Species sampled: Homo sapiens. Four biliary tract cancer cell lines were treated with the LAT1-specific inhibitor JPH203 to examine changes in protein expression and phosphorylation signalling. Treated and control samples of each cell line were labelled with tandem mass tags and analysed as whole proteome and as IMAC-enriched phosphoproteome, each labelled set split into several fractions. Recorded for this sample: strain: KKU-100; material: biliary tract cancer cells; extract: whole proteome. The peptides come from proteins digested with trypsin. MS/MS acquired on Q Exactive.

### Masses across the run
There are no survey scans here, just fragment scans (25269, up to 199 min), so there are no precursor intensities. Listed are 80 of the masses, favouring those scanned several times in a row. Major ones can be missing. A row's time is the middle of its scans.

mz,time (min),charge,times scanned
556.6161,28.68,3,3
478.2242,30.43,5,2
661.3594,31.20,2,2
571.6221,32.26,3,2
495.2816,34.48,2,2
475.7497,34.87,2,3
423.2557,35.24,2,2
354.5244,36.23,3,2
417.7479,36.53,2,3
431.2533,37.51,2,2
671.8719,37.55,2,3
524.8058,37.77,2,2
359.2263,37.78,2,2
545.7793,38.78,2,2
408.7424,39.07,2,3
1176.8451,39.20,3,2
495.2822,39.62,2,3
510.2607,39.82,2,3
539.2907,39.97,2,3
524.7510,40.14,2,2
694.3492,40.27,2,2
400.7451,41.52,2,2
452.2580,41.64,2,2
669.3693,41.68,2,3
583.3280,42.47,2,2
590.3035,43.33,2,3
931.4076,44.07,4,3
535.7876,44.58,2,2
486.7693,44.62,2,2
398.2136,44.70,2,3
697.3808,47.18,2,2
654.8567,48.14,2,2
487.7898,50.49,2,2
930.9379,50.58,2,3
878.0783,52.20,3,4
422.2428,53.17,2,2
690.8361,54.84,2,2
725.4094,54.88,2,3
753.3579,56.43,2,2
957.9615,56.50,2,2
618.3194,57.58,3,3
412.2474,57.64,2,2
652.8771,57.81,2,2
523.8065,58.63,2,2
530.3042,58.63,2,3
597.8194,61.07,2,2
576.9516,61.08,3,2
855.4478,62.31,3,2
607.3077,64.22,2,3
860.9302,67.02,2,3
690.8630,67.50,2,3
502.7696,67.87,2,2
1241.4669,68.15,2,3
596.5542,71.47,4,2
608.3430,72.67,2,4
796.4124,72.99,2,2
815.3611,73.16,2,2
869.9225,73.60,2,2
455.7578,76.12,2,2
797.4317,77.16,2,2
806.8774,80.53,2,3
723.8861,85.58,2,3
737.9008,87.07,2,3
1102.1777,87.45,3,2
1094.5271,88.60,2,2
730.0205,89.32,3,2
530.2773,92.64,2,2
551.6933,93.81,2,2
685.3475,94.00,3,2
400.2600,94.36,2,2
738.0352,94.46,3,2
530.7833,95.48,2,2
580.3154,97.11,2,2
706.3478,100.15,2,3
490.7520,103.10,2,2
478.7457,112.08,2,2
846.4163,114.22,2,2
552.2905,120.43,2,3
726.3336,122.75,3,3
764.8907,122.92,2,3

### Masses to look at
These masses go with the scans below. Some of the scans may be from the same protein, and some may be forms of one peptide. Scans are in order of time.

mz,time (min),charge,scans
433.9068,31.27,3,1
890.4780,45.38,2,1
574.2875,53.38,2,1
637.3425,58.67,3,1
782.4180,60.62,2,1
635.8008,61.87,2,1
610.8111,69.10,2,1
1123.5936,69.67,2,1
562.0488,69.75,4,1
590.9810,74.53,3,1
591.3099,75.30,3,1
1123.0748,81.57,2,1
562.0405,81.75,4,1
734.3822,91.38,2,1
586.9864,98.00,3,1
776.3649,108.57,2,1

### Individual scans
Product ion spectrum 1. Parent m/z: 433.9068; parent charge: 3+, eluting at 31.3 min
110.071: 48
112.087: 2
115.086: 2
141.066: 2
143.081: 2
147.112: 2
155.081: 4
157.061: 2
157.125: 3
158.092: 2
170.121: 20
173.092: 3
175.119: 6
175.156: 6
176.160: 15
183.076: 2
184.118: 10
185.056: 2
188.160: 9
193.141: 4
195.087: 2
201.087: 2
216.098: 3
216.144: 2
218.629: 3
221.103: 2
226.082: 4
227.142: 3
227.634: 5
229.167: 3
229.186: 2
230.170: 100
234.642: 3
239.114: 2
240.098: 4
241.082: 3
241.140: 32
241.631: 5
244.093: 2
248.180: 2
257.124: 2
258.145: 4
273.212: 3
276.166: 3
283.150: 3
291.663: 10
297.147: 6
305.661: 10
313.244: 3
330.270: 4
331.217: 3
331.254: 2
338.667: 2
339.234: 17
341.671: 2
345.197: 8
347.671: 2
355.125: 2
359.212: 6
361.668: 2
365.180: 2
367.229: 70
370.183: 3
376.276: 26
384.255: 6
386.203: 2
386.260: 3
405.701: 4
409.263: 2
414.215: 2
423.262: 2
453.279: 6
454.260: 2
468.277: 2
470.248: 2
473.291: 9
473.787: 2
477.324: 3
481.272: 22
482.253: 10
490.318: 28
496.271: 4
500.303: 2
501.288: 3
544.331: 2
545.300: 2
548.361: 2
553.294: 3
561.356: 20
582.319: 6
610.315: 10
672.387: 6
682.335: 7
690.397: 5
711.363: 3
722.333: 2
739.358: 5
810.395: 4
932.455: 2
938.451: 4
Best hit: [+229.1629]-HNEEANK[+229.1629] [0.99]
Marked peaks: {"110.071": "H immonium", "173.092": "int EA-CO", "183.076": "int EA-H2O", "184.118": "b(1)²⁺", "201.087": "int EA", "216.098": "int NE-CO", "226.082": "int NE-H2O", "230.170": "intact tag", "241.140": "b(2)²⁺", "244.093": "int NE", "297.147": "b(3)-NH3²⁺", "305.661": "b(3)²⁺", "339.234": "a(1)", "361.668": "b(4)-NH3²⁺", "367.229": "b(1)", "370.183": "b(4)²⁺", "376.276": "y(1)", "405.701": "b(5)²⁺", "453.279": "a(2)", "473.291": "y(2)-NH3", "481.272": "b(2)", "490.318": "y(2)", "544.331": "y(3)-NH3", "561.356": "y(3)", "582.319": "a(3)", "610.315": "b(3)", "672.387": "y(4)-H2O", "690.397": "y(4)", "711.363": "a(4)", "722.333": "b(4)-NH3", "739.358": "b(4)", "810.395": "b(5)"}

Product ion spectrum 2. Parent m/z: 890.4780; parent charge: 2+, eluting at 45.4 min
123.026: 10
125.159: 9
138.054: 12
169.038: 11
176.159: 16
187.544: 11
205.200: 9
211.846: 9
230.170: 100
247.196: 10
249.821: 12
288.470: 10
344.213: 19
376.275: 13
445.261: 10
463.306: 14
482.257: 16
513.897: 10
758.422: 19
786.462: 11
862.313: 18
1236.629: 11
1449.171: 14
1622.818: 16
Best hit: [+229.1629]-NTVETEREESK[+229.1629] [0.99]
Marked peaks: {"230.170": "intact tag", "344.213": "b(1)", "376.275": "y(1)", "445.261": "b(2)", "463.306": "y(2)", "1236.629": "y(8)"}

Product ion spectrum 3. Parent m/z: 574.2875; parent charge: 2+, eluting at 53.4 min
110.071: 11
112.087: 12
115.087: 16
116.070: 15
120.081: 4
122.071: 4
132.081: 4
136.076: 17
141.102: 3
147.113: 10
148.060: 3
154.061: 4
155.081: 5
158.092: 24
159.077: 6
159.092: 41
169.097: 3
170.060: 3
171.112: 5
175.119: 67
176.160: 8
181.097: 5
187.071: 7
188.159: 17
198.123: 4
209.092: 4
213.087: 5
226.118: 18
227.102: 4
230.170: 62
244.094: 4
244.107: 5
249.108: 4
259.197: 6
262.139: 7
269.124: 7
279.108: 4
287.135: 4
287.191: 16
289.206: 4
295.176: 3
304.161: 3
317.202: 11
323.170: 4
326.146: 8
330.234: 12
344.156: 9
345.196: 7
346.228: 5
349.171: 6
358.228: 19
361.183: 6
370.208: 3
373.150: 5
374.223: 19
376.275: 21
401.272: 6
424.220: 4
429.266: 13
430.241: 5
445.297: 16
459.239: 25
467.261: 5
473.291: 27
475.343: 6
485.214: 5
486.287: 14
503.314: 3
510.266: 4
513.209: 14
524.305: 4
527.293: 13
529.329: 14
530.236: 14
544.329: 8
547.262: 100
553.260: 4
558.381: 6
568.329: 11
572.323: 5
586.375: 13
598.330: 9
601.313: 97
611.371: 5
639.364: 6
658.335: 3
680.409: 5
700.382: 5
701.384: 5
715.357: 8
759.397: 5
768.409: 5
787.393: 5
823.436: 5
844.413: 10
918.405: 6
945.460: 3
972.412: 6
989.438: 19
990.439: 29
Best hit: [+229.1629]-GAAGDWGER [0.99]
Marked peaks: {"112.087": "R-NH3 immonium", "158.092": "y(1)-NH3", "159.077": "int GE-CO", "159.092": "W immonium", "175.119": "y(1)", "187.071": "int GE", "230.170": "intact tag", "244.094": "int AGD", "244.107": "int WG", "259.197": "a(1)", "287.135": "y(2)-NH3", "287.191": "b(1)", "304.161": "y(2)", "330.234": "a(2)", "344.156": "y(3)-NH3", "358.228": "b(2)", "361.183": "y(3)", "373.150": "int WGE", "401.272": "a(3)", "429.266": "b(3)", "486.287": "b(4)", "530.236": "y(4)-NH3", "547.262": "y(4)", "601.313": "b(5)", "759.397": "a(6)", "787.393": "b(6)", "844.413": "b(7)"}
Likely co-fragmented peptide: [+229.1629]-SPPGAEEPQAPPASR [z=3] - y(4) 430.241, y(5) 527.293, b(4) 568.329, y(6) 598.330, b(5) 639.364, b(6) 768.409, y(8) 823.436

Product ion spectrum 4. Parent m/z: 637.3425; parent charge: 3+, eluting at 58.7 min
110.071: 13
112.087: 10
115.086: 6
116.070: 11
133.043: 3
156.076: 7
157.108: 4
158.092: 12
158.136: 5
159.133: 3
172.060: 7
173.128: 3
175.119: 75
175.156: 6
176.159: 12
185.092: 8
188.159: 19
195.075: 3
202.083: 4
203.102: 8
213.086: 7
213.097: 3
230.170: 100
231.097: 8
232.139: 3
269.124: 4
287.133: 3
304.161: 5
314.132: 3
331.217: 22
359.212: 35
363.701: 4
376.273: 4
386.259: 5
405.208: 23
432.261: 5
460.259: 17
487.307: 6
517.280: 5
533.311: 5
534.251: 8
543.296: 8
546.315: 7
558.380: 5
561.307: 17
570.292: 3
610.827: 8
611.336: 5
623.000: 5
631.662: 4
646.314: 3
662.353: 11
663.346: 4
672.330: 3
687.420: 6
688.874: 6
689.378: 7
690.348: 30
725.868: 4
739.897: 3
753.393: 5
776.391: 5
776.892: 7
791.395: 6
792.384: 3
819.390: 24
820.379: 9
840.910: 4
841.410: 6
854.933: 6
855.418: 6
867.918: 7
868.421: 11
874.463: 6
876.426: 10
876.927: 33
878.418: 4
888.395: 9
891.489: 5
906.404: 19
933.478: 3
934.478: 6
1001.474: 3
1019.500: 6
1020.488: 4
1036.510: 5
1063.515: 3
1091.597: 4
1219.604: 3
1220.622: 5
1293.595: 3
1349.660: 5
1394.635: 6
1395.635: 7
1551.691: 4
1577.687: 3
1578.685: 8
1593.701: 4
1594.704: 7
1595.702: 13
Best hit: [+229.1629]-ETTEESIK[+229.1629]ETER [0.99]
Marked peaks: {"112.087": "R-NH3 immonium", "157.108": "y(1)-H2O", "158.092": "y(1)-NH3", "175.119": "y(1)", "230.170": "intact tag", "287.133": "y(2)-NH3", "304.161": "y(2)", "331.217": "a(1)", "359.212": "b(1)", "405.208": "y(3)", "432.261": "a(2)", "460.259": "b(2)", "533.311": "a(3)", "534.251": "y(4)", "543.296": "b(3)-H2O", "546.315": "y(7)²⁺", "558.380": "int SIK[+229.1629]", "561.307": "b(3)", "631.662": "p-NH3³⁺", "662.353": "a(4)", "687.420": "int ESIK[+229.1629]", "690.348": "b(4)", "791.395": "a(5)", "819.390": "b(5)", "1019.500": "b(7)"}

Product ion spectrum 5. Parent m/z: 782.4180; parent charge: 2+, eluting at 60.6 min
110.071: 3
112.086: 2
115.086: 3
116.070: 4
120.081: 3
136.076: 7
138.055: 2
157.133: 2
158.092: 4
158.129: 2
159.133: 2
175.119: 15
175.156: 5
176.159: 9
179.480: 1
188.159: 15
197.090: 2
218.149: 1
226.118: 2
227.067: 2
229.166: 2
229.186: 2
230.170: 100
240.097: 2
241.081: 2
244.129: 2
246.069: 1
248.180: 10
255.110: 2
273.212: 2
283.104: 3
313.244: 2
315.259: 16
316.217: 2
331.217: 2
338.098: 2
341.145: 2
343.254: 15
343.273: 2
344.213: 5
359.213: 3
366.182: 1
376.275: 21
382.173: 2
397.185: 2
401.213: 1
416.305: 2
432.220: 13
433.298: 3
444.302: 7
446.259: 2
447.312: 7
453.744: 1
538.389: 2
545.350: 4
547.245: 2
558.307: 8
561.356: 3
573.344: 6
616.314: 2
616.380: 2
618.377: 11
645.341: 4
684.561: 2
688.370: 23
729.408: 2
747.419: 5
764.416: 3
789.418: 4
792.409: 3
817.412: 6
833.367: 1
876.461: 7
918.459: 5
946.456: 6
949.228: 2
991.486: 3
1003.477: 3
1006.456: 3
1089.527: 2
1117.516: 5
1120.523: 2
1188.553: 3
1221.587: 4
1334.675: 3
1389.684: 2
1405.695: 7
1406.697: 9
Best hit: [+229.1629]-LTEDEEGNAK[+229.1629] [0.99]
Marked peaks: {"230.170": "intact tag", "315.259": "a(1)", "343.254": "b(1)", "376.275": "y(1)", "416.305": "a(2)", "444.302": "b(2)", "447.312": "y(2)", "545.350": "a(3)", "561.356": "y(3)", "573.344": "b(3)", "618.377": "y(4)", "688.370": "b(4)", "729.408": "y(5)-H2O", "747.419": "y(5)", "789.418": "a(5)", "817.412": "b(5)", "876.461": "y(6)", "918.459": "a(6)", "946.456": "b(6)", "991.486": "y(7)", "1003.477": "b(7)", "1089.527": "a(8)", "1117.516": "b(8)", "1120.523": "y(8)", "1188.553": "b(9)", "1221.587": "y(9)"}

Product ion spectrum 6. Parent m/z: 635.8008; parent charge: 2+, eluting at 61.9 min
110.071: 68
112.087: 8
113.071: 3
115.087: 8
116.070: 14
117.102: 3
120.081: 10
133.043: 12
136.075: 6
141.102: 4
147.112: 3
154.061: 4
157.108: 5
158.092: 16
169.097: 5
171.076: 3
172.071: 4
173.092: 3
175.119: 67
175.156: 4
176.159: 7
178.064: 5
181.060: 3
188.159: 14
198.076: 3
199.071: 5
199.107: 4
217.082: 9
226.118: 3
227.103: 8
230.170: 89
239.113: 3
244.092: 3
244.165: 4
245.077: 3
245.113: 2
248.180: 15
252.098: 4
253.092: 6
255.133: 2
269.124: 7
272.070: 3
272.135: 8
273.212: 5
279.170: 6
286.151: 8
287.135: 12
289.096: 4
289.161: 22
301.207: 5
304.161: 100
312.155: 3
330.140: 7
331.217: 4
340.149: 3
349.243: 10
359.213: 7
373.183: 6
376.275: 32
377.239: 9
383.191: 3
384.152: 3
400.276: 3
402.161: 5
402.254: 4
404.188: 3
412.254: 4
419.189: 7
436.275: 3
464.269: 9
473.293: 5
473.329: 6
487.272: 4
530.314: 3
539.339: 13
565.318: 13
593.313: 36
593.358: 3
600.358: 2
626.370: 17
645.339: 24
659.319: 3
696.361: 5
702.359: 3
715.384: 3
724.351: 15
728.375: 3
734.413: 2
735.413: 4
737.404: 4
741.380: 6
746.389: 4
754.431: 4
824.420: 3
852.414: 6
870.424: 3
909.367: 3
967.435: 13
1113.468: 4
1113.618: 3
Best hit: [+229.1629]-FSEMQN[+0.9840]ER [0.99]
Marked peaks: {"112.087": "R-NH3 immonium", "120.081": "F immonium", "157.108": "y(1)-H2O", "158.092": "y(1)-NH3", "175.119": "y(1)", "230.170": "intact tag", "286.151": "y(2)-H2O", "287.135": "y(2)-NH3", "304.161": "y(2)", "349.243": "a(1)", "377.239": "b(1)", "402.161": "y(3)-NH3", "419.189": "y(3)", "436.275": "a(2)", "464.269": "b(2)", "565.318": "a(3)", "593.313": "b(3)", "696.361": "a(4)", "724.351": "b(4)", "824.420": "a(5)", "852.414": "b(5)", "967.435": "b(6)"}

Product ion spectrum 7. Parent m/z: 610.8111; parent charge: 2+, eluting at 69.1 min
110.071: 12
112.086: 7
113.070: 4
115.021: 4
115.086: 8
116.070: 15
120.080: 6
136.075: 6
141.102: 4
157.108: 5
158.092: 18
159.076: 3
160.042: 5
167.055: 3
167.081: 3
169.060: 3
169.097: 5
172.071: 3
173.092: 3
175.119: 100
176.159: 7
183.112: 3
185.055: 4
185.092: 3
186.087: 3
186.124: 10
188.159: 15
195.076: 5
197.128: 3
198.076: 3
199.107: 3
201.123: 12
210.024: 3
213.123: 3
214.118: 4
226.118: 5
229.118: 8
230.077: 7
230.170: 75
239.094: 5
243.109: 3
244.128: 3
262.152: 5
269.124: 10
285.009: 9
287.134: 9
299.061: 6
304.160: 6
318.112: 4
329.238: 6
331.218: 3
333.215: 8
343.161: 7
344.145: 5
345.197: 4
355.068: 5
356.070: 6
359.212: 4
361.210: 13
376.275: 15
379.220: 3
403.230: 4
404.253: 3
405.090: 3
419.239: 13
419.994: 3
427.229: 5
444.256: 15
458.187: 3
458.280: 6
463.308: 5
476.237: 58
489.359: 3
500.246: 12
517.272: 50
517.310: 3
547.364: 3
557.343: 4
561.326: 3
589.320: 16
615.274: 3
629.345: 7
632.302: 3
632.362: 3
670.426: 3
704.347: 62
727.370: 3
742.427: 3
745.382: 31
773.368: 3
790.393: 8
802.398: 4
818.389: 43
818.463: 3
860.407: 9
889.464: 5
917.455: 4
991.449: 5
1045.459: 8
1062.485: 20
Best hit: [+229.1629]-MDIDNVER [0.99]
Marked peaks: {"112.086": "R-NH3 immonium", "157.108": "y(1)-H2O", "158.092": "y(1)-NH3", "175.119": "y(1)", "186.124": "int NV-CO", "201.123": "int DI-CO", "214.118": "int NV", "229.118": "int DI", "230.077": "int DN", "230.170": "intact tag", "287.134": "y(2)-NH3", "304.160": "y(2)", "333.215": "a(1)", "343.161": "int IDN", "344.145": "int DID", "361.210": "b(1)", "403.230": "y(3)", "458.187": "int DIDN", "476.237": "b(2)", "500.246": "y(4)-NH3", "517.272": "y(4)", "561.326": "a(3)", "589.320": "b(3)", "615.274": "y(5)-NH3", "632.302": "y(5)", "704.347": "b(4)", "727.370": "y(6)-H2O", "745.382": "y(6)", "790.393": "a(5)", "818.389": "b(5)", "860.407": "y(7)", "889.464": "a(6)", "917.455": "b(6)"}

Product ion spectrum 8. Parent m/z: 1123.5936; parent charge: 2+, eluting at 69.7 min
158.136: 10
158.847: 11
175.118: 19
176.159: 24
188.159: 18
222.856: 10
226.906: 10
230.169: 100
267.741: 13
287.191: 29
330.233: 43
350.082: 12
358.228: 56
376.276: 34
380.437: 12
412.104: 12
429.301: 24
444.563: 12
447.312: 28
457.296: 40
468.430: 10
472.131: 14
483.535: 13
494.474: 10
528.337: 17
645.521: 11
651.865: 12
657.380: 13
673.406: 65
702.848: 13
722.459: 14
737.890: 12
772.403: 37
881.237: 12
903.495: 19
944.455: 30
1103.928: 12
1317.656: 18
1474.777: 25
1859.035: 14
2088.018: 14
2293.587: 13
Best hit: [+229.1629]-GAVAEDGDELRTEPEAK[+229.1629] at M+1 [0.99]
Marked peaks: {"230.169": "intact tag", "287.191": "b(1)", "330.233": "a(2)", "358.228": "b(2)", "376.276": "y(1)", "429.301": "a(3)", "447.312": "y(2)", "457.296": "b(3)", "528.337": "b(4)", "657.380": "b(5)", "673.406": "y(4)", "772.403": "b(6)", "903.495": "y(6)", "944.455": "b(8)"}

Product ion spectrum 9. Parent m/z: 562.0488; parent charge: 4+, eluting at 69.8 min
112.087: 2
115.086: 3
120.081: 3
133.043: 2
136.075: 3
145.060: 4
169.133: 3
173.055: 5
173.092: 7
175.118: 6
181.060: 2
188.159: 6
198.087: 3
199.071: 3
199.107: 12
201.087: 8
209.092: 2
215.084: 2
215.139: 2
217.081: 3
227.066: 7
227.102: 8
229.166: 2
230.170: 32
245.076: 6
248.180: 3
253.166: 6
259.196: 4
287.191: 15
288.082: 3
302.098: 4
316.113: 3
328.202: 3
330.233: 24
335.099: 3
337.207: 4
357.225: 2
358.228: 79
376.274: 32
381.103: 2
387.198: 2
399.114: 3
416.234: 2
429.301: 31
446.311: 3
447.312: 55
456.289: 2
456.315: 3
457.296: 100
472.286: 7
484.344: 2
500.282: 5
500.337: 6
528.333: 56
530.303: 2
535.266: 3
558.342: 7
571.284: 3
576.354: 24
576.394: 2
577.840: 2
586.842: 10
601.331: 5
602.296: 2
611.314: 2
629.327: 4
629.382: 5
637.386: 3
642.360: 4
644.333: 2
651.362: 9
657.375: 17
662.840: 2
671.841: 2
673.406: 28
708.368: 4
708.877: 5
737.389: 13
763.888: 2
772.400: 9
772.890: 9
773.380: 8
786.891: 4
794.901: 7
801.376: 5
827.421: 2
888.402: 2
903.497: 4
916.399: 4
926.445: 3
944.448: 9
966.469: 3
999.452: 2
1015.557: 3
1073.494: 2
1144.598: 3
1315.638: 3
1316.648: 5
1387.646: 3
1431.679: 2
Best hit: [+229.1629]-GAVAEDGDELRTEPEAK[+229.1629] [0.99]
Marked peaks: {"112.087": "R-NH3 immonium", "145.060": "int DG-CO", "173.055": "int DG", "173.092": "int AE-CO", "199.107": "int EP-CO", "201.087": "int AE", "209.092": "int EP-H2O", "217.081": "int ED-CO", "227.066": "int ED-H2O", "227.102": "int EP", "230.170": "intact tag", "245.076": "int ED", "259.196": "a(1)", "287.191": "b(1)", "288.082": "int DGD", "302.098": "int EDG", "316.113": "int AED", "328.202": "y(4)-H2O²⁺", "330.233": "a(2)", "337.207": "y(4)²⁺", "358.228": "b(2)", "376.274": "y(1)", "387.198": "int RTE", "429.301": "a(3)", "447.312": "y(2)", "457.296": "b(3)", "500.282": "int ELRT", "500.337": "a(4)", "528.333": "b(4)", "530.303": "y(7)²⁺", "558.342": "y(3)-H2O", "576.354": "y(3)", "577.840": "y(8)-H2O²⁺", "586.842": "y(8)²⁺", "629.382": "a(5)", "642.360": "y(9)-H2O²⁺", "651.362": "y(9)²⁺", "657.375": "b(5)", "662.840": "b(11)-H2O²⁺", "671.841": "b(11)²⁺", "673.406": "y(4)", "708.877": "y(10)²⁺", "737.389": "y(11)²⁺", "772.400": "b(6)", "786.891": "b(13)²⁺", "794.901": "y(12)²⁺", "903.497": "y(6)", "926.445": "b(8)-H2O", "944.448": "b(8)", "1073.494": "b(9)"}

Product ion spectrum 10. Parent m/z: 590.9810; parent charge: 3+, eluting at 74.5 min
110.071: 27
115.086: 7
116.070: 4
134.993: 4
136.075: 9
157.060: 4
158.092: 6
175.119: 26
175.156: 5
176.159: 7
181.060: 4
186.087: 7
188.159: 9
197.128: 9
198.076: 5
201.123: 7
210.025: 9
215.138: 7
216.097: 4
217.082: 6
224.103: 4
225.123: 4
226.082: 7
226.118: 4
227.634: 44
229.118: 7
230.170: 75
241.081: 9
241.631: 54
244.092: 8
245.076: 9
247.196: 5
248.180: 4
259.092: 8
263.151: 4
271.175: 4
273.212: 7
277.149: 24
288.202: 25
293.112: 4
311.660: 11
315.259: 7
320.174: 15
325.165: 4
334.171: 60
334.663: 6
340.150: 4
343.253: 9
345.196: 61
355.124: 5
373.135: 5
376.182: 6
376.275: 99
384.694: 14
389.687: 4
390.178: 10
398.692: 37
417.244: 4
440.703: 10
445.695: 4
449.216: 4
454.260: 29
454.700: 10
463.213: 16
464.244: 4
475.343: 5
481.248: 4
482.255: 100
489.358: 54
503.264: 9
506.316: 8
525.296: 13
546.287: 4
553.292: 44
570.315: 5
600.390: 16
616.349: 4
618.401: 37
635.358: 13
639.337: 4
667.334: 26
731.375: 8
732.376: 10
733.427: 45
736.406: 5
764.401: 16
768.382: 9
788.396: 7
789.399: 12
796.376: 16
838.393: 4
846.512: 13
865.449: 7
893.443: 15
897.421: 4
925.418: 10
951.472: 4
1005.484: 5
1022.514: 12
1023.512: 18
Best hit: [+229.1629]-DHANEELDELK[+229.1629] [0.99]
Marked peaks: {"110.071": "H immonium", "158.092": "int AN-CO", "186.087": "int AN", "201.123": "int LD-CO", "216.097": "int NE-CO", "217.082": "int DE-CO", "226.082": "int NE-H2O", "229.118": "int LD", "230.170": "intact tag", "241.081": "int EE-H2O", "241.631": "b(2)²⁺", "244.092": "int NE", "245.076": "int DE", "259.092": "int EE", "277.149": "b(3)²⁺", "325.165": "b(4)-H2O²⁺", "334.171": "b(4)²⁺", "345.196": "b(1)", "355.124": "int NEE-H2O", "373.135": "int NEE", "376.275": "y(1)", "389.687": "b(5)-H2O²⁺", "390.178": "b(5)-NH3²⁺", "398.692": "b(5)²⁺", "454.260": "a(2)", "454.700": "b(6)-NH3²⁺", "463.213": "b(6)²⁺", "464.244": "b(2)-H2O", "482.255": "b(2)", "489.358": "y(2)", "525.296": "a(3)", "553.292": "b(3)", "600.390": "y(3)-H2O", "618.401": "y(3)", "639.337": "a(4)", "667.334": "b(4)", "733.427": "y(4)", "768.382": "a(5)", "796.376": "b(5)", "846.512": "y(5)", "897.421": "a(6)", "925.418": "b(6)"}
Likely co-fragmented peptide: [+229.1629]-LYEEEIR [z=2] - y(1) 175.119, y(2) 288.202, y(3) 417.244, b(2) 506.316, y(4) 546.287, b(3) 635.358, b(4) 764.401, y(6) 838.393, b(5) 893.443

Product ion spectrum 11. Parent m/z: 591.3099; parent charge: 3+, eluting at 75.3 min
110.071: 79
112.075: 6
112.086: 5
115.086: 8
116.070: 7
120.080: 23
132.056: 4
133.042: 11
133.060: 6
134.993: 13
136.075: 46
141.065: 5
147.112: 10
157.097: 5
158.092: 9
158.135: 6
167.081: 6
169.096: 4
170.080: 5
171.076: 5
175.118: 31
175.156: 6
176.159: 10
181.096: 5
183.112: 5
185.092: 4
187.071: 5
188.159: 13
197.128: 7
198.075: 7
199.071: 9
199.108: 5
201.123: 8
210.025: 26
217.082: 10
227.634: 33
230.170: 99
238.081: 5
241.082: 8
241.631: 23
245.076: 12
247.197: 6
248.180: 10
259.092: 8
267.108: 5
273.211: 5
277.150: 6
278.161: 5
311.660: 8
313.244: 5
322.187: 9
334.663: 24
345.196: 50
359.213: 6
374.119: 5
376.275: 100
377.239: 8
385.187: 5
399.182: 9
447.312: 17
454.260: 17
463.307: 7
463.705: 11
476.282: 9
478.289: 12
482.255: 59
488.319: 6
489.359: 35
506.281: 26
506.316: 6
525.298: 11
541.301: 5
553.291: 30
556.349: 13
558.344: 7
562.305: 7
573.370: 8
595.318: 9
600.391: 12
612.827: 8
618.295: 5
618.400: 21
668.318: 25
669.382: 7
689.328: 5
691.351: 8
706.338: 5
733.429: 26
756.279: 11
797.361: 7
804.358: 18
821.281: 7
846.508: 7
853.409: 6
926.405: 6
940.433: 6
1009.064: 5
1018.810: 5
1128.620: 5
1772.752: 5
Relative to scan 10, the neutral mass is about 0.99 Da heavier. The peaks in common include scan 10's b(2)²⁺, b(3), b(3)²⁺, y(1), y(2), y(3), y(4) and y(5). Shifted by that mass, divided by the ion's charge: that scan's b(4) to 668.318, b(4)²⁺ to 334.663, b(5) to 797.361, b(5)²⁺ to 399.182, b(6) to 926.405.
Best hit: [+229.1629]-DHAN[+0.9840]EELDELK[+229.1629] [0.99]
Marked peaks: {"110.071": "H immonium", "187.071": "int AN[+0.9840]", "217.082": "int N[+0.9840]E-CO", "230.170": "intact tag", "241.082": "int EE-H2O", "241.631": "b(2)²⁺", "245.076": "int N[+0.9840]E", "259.092": "int EE", "277.150": "b(3)²⁺", "334.663": "b(4)²⁺", "345.196": "b(1)", "374.119": "int N[+0.9840]EE", "376.275": "y(1)", "399.182": "b(5)²⁺", "454.260": "a(2)", "463.705": "b(6)²⁺", "482.255": "b(2)", "489.359": "y(2)", "525.298": "a(3)", "553.291": "b(3)", "600.391": "y(3)-H2O", "618.400": "y(3)", "668.318": "b(4)", "733.429": "y(4)", "797.361": "b(5)", "846.508": "y(5)", "926.405": "b(6)"}

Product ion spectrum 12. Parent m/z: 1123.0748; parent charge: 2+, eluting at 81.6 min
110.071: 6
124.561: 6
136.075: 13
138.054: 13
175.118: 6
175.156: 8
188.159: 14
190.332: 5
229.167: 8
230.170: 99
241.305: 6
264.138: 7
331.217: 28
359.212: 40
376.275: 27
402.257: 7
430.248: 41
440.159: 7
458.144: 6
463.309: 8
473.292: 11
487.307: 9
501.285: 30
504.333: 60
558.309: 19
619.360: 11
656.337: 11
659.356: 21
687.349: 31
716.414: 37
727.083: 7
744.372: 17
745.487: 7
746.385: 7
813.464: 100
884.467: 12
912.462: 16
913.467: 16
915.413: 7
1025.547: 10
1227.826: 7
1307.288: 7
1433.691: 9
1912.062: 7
Best hit: [+229.1629]-EAAGEGPALYEDPPDQK[+229.1629] [0.99]
Marked peaks: {"136.075": "Y immonium", "230.170": "intact tag", "331.217": "a(1)", "359.212": "b(1)", "376.275": "y(1)", "402.257": "a(2)", "430.248": "b(2)", "473.292": "a(3)", "487.307": "y(2)-NH3", "501.285": "b(3)", "504.333": "y(2)", "558.309": "b(4)", "619.360": "y(3)", "659.356": "a(5)", "687.349": "b(5)", "716.414": "y(4)", "744.372": "b(6)", "813.464": "y(5)", "884.467": "a(8)", "912.462": "b(8)", "913.467": "b(8) iso1", "1025.547": "b(9)"}

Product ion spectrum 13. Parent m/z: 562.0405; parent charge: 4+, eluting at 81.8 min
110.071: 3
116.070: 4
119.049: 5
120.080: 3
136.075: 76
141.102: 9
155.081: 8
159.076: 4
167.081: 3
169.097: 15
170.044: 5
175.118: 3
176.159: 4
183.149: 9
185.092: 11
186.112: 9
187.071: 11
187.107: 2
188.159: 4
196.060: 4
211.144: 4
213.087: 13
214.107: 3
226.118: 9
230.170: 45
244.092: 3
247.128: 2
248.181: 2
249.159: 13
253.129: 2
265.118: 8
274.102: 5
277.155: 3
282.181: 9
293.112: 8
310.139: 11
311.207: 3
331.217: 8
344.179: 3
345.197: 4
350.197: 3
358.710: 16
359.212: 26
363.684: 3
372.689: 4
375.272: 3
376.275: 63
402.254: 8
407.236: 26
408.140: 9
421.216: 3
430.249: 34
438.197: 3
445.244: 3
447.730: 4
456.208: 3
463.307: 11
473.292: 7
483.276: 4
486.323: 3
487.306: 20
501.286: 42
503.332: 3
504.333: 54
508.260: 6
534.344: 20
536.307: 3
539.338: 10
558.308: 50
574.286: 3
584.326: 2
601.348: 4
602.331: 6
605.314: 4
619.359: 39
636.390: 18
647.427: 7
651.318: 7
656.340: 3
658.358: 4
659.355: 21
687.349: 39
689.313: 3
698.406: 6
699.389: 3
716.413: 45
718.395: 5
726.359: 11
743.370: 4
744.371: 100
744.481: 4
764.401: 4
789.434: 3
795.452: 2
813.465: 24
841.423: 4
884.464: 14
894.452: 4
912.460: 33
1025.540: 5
The same neutral mass as scan 12, in a different charge state and at about the same time. The peaks in common include scan 12's b(6), b(8), b(9), y(1), y(2), y(3), y(4) and y(5).
Best hit: [+229.1629]-EAAGEGPALYEDPPDQK[+229.1629] [0.99]
Marked peaks: {"136.075": "Y immonium", "141.102": "int PA-CO", "155.081": "int GP", "159.076": "int GE-CO", "169.097": "int PA", "185.092": "int DP-CO", "187.071": "int GE", "213.087": "int DP", "226.118": "int GPA", "230.170": "intact tag", "244.092": "int DQ", "249.159": "int LY-CO", "265.118": "int YE-CO", "277.155": "int LY", "282.181": "int PAL", "293.112": "int YE", "310.139": "int DPP", "331.217": "a(1)", "350.197": "y(4)-NH3²⁺", "358.710": "y(4)²⁺", "359.212": "b(1)", "376.275": "y(1)", "402.254": "a(2)", "407.236": "y(5)²⁺", "408.140": "int YED", "430.249": "b(2)", "438.197": "int PPDQ", "445.244": "int PALY", "473.292": "a(3)", "483.276": "b(3)-H2O", "486.323": "y(2)-H2O", "487.306": "y(2)-NH3", "501.286": "b(3)", "504.333": "y(2)", "558.308": "b(4)", "574.286": "int PALYE", "601.348": "y(3)-H2O", "602.331": "y(3)-NH3", "619.359": "y(3)", "659.355": "a(5)", "687.349": "b(5)", "689.313": "int PALYED", "698.406": "y(4)-H2O", "699.389": "y(4)-NH3", "716.413": "y(4)", "726.359": "b(6)-H2O", "744.371": "b(6)", "795.452": "y(5)-H2O", "813.465": "y(5)", "841.423": "b(7)", "884.464": "a(8)", "894.452": "b(8)-H2O", "912.460": "b(8)", "1025.540": "b(9)"}

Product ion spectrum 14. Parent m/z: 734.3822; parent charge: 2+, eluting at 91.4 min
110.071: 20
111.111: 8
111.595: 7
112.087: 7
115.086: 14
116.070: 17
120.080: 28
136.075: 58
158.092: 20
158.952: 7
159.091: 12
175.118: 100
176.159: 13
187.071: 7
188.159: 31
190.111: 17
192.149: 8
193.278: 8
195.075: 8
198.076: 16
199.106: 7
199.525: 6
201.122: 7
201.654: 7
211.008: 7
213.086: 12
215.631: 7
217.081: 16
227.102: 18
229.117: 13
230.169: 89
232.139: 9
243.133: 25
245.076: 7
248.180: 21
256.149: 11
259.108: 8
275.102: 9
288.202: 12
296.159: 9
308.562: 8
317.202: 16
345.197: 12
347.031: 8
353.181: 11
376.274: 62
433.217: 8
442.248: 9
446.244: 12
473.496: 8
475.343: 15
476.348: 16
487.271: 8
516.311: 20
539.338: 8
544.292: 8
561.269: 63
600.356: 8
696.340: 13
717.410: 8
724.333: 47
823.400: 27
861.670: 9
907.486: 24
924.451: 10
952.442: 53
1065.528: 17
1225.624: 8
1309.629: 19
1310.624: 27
Best hit: no confident match

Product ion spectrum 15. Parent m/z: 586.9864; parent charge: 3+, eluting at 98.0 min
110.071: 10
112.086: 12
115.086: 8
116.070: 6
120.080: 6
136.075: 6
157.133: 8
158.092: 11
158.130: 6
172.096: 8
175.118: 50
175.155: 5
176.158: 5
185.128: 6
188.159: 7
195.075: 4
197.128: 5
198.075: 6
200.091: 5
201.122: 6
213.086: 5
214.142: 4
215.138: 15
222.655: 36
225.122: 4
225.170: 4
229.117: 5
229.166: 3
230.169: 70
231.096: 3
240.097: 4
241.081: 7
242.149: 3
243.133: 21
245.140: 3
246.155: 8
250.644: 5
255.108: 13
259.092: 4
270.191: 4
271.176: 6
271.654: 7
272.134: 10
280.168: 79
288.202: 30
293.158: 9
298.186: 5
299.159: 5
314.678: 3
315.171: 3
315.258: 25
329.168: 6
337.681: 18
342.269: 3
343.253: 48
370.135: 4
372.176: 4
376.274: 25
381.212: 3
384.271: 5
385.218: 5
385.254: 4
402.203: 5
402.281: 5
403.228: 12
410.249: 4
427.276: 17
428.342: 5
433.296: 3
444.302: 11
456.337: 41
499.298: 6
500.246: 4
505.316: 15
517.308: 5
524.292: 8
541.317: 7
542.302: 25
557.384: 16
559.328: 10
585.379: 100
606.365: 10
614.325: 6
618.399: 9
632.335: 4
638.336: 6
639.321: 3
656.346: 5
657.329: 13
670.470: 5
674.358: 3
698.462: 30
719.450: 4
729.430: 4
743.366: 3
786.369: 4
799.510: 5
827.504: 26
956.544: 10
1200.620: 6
Best hit: [+229.1629]-ILELEEEN[+0.9840]DRLR [0.99]
Marked peaks: {"112.086": "R-NH3 immonium", "158.092": "y(1)-NH3", "175.118": "y(1)", "214.142": "y(3)-NH3²⁺", "215.138": "int LE-CO", "222.655": "y(3)²⁺", "225.122": "int LE-H2O", "230.169": "intact tag", "231.096": "int EE-CO", "241.081": "int EE-H2O", "243.133": "int LE", "259.092": "int EE", "270.191": "y(2)-H2O", "271.176": "y(2)-NH3", "271.654": "y(4)-NH3²⁺", "272.134": "int DR", "280.168": "y(4)²⁺", "288.202": "y(2)", "315.258": "a(1)", "329.168": "y(5)-NH3²⁺", "337.681": "y(5)²⁺", "343.253": "b(1)", "372.176": "int ELE", "385.218": "int DRL", "402.203": "y(6)²⁺", "427.276": "y(3)-NH3", "428.342": "a(2)", "444.302": "y(3)", "456.337": "b(2)", "500.246": "int N[+0.9840]DRL", "541.317": "y(4)-H2O", "542.302": "y(4)-NH3", "557.384": "a(3)", "559.328": "y(4)", "585.379": "b(3)", "656.346": "y(5)-H2O", "657.329": "y(5)-NH3", "670.470": "a(4)", "674.358": "y(5)", "698.462": "b(4)", "786.369": "y(6)-NH3", "799.510": "a(5)", "827.504": "b(5)", "956.544": "b(6)", "1200.620": "b(8)"}

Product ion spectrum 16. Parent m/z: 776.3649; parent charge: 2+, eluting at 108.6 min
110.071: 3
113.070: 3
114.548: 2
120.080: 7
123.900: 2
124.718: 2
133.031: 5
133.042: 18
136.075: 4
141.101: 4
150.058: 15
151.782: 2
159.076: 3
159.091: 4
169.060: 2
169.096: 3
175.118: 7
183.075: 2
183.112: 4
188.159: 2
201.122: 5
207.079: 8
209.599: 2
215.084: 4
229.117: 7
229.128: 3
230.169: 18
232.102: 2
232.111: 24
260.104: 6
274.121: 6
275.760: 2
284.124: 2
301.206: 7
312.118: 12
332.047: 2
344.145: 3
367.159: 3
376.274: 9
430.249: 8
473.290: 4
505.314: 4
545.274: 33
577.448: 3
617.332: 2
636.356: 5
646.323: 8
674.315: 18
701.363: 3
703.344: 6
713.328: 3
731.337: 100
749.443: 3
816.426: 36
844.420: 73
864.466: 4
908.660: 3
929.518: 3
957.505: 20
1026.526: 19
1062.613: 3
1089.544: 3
Best hit: [+229.1629]-AEDEGIIC[+57.0215]VEGM [0.99]
Marked peaks: {"133.042": "C(cam) immonium", "150.058": "y(1)", "201.122": "int VE-CO", "207.079": "y(2)", "229.117": "int VE", "230.169": "intact tag", "232.111": "int C[+57.0215]V-CO", "260.104": "int C[+57.0215]V", "274.121": "int IC[+57.0215]", "301.206": "b(1)", "430.249": "b(2)", "545.274": "b(3)", "646.323": "a(4)", "674.315": "b(4)", "703.344": "a(5)", "713.328": "b(5)-H2O", "731.337": "b(5)", "816.426": "a(6)", "844.420": "b(6)", "957.505": "b(7)"}

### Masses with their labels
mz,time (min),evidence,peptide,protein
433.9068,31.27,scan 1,[+229.1629]-HNEEANK[+229.1629],CHAMP1
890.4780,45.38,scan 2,[+229.1629]-NTVETEREESK[+229.1629],GOLGB1
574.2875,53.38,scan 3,[+229.1629]-GAAGDWGER,NOLC1
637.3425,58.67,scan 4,[+229.1629]-ETTEESIK[+229.1629]ETER,GDA
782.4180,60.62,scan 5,[+229.1629]-LTEDEEGNAK[+229.1629],PDHX
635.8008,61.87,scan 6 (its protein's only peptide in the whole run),[+229.1629]-FSEMQN[+0.9840]ER,MTPAP (rests on one peptide)
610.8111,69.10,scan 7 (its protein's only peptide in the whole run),[+229.1629]-MDIDNVER,ABCA1 (rests on one peptide)
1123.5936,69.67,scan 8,[+229.1629]-GAVAEDGDELRTEPEAK[+229.1629] at M+1,APEX1
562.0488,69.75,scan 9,[+229.1629]-GAVAEDGDELRTEPEAK[+229.1629],APEX1
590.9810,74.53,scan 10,[+229.1629]-DHANEELDELK[+229.1629],GOLGB1
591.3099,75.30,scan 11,[+229.1629]-DHAN[+0.9840]EELDELK[+229.1629],GOLGB1
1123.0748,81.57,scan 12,[+229.1629]-EAAGEGPALYEDPPDQK[+229.1629],APEX1
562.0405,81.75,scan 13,[+229.1629]-EAAGEGPALYEDPPDQK[+229.1629],APEX1
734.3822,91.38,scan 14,no label,-
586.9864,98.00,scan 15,[+229.1629]-ILELEEEN[+0.9840]DRLR,GOLGB1
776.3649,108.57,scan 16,[+229.1629]-AEDEGIIC[+57.0215]VEGM,DLD

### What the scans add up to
- Scans 2, 10, 11 and 15: 3 peptides of Golgin subfamily B member 1 (GOLGB1, Q14789). These scans cover residues 308-318, 1689-1700 and 2748-2758 of its 3259 residues.
- Scans 8, 9, 12 and 13: 2 peptides of DNA repair nuclease/redox regulator APEX1 (APEX1, P27695). These scans cover residues 8-24 and 36-52 of its 318 residues.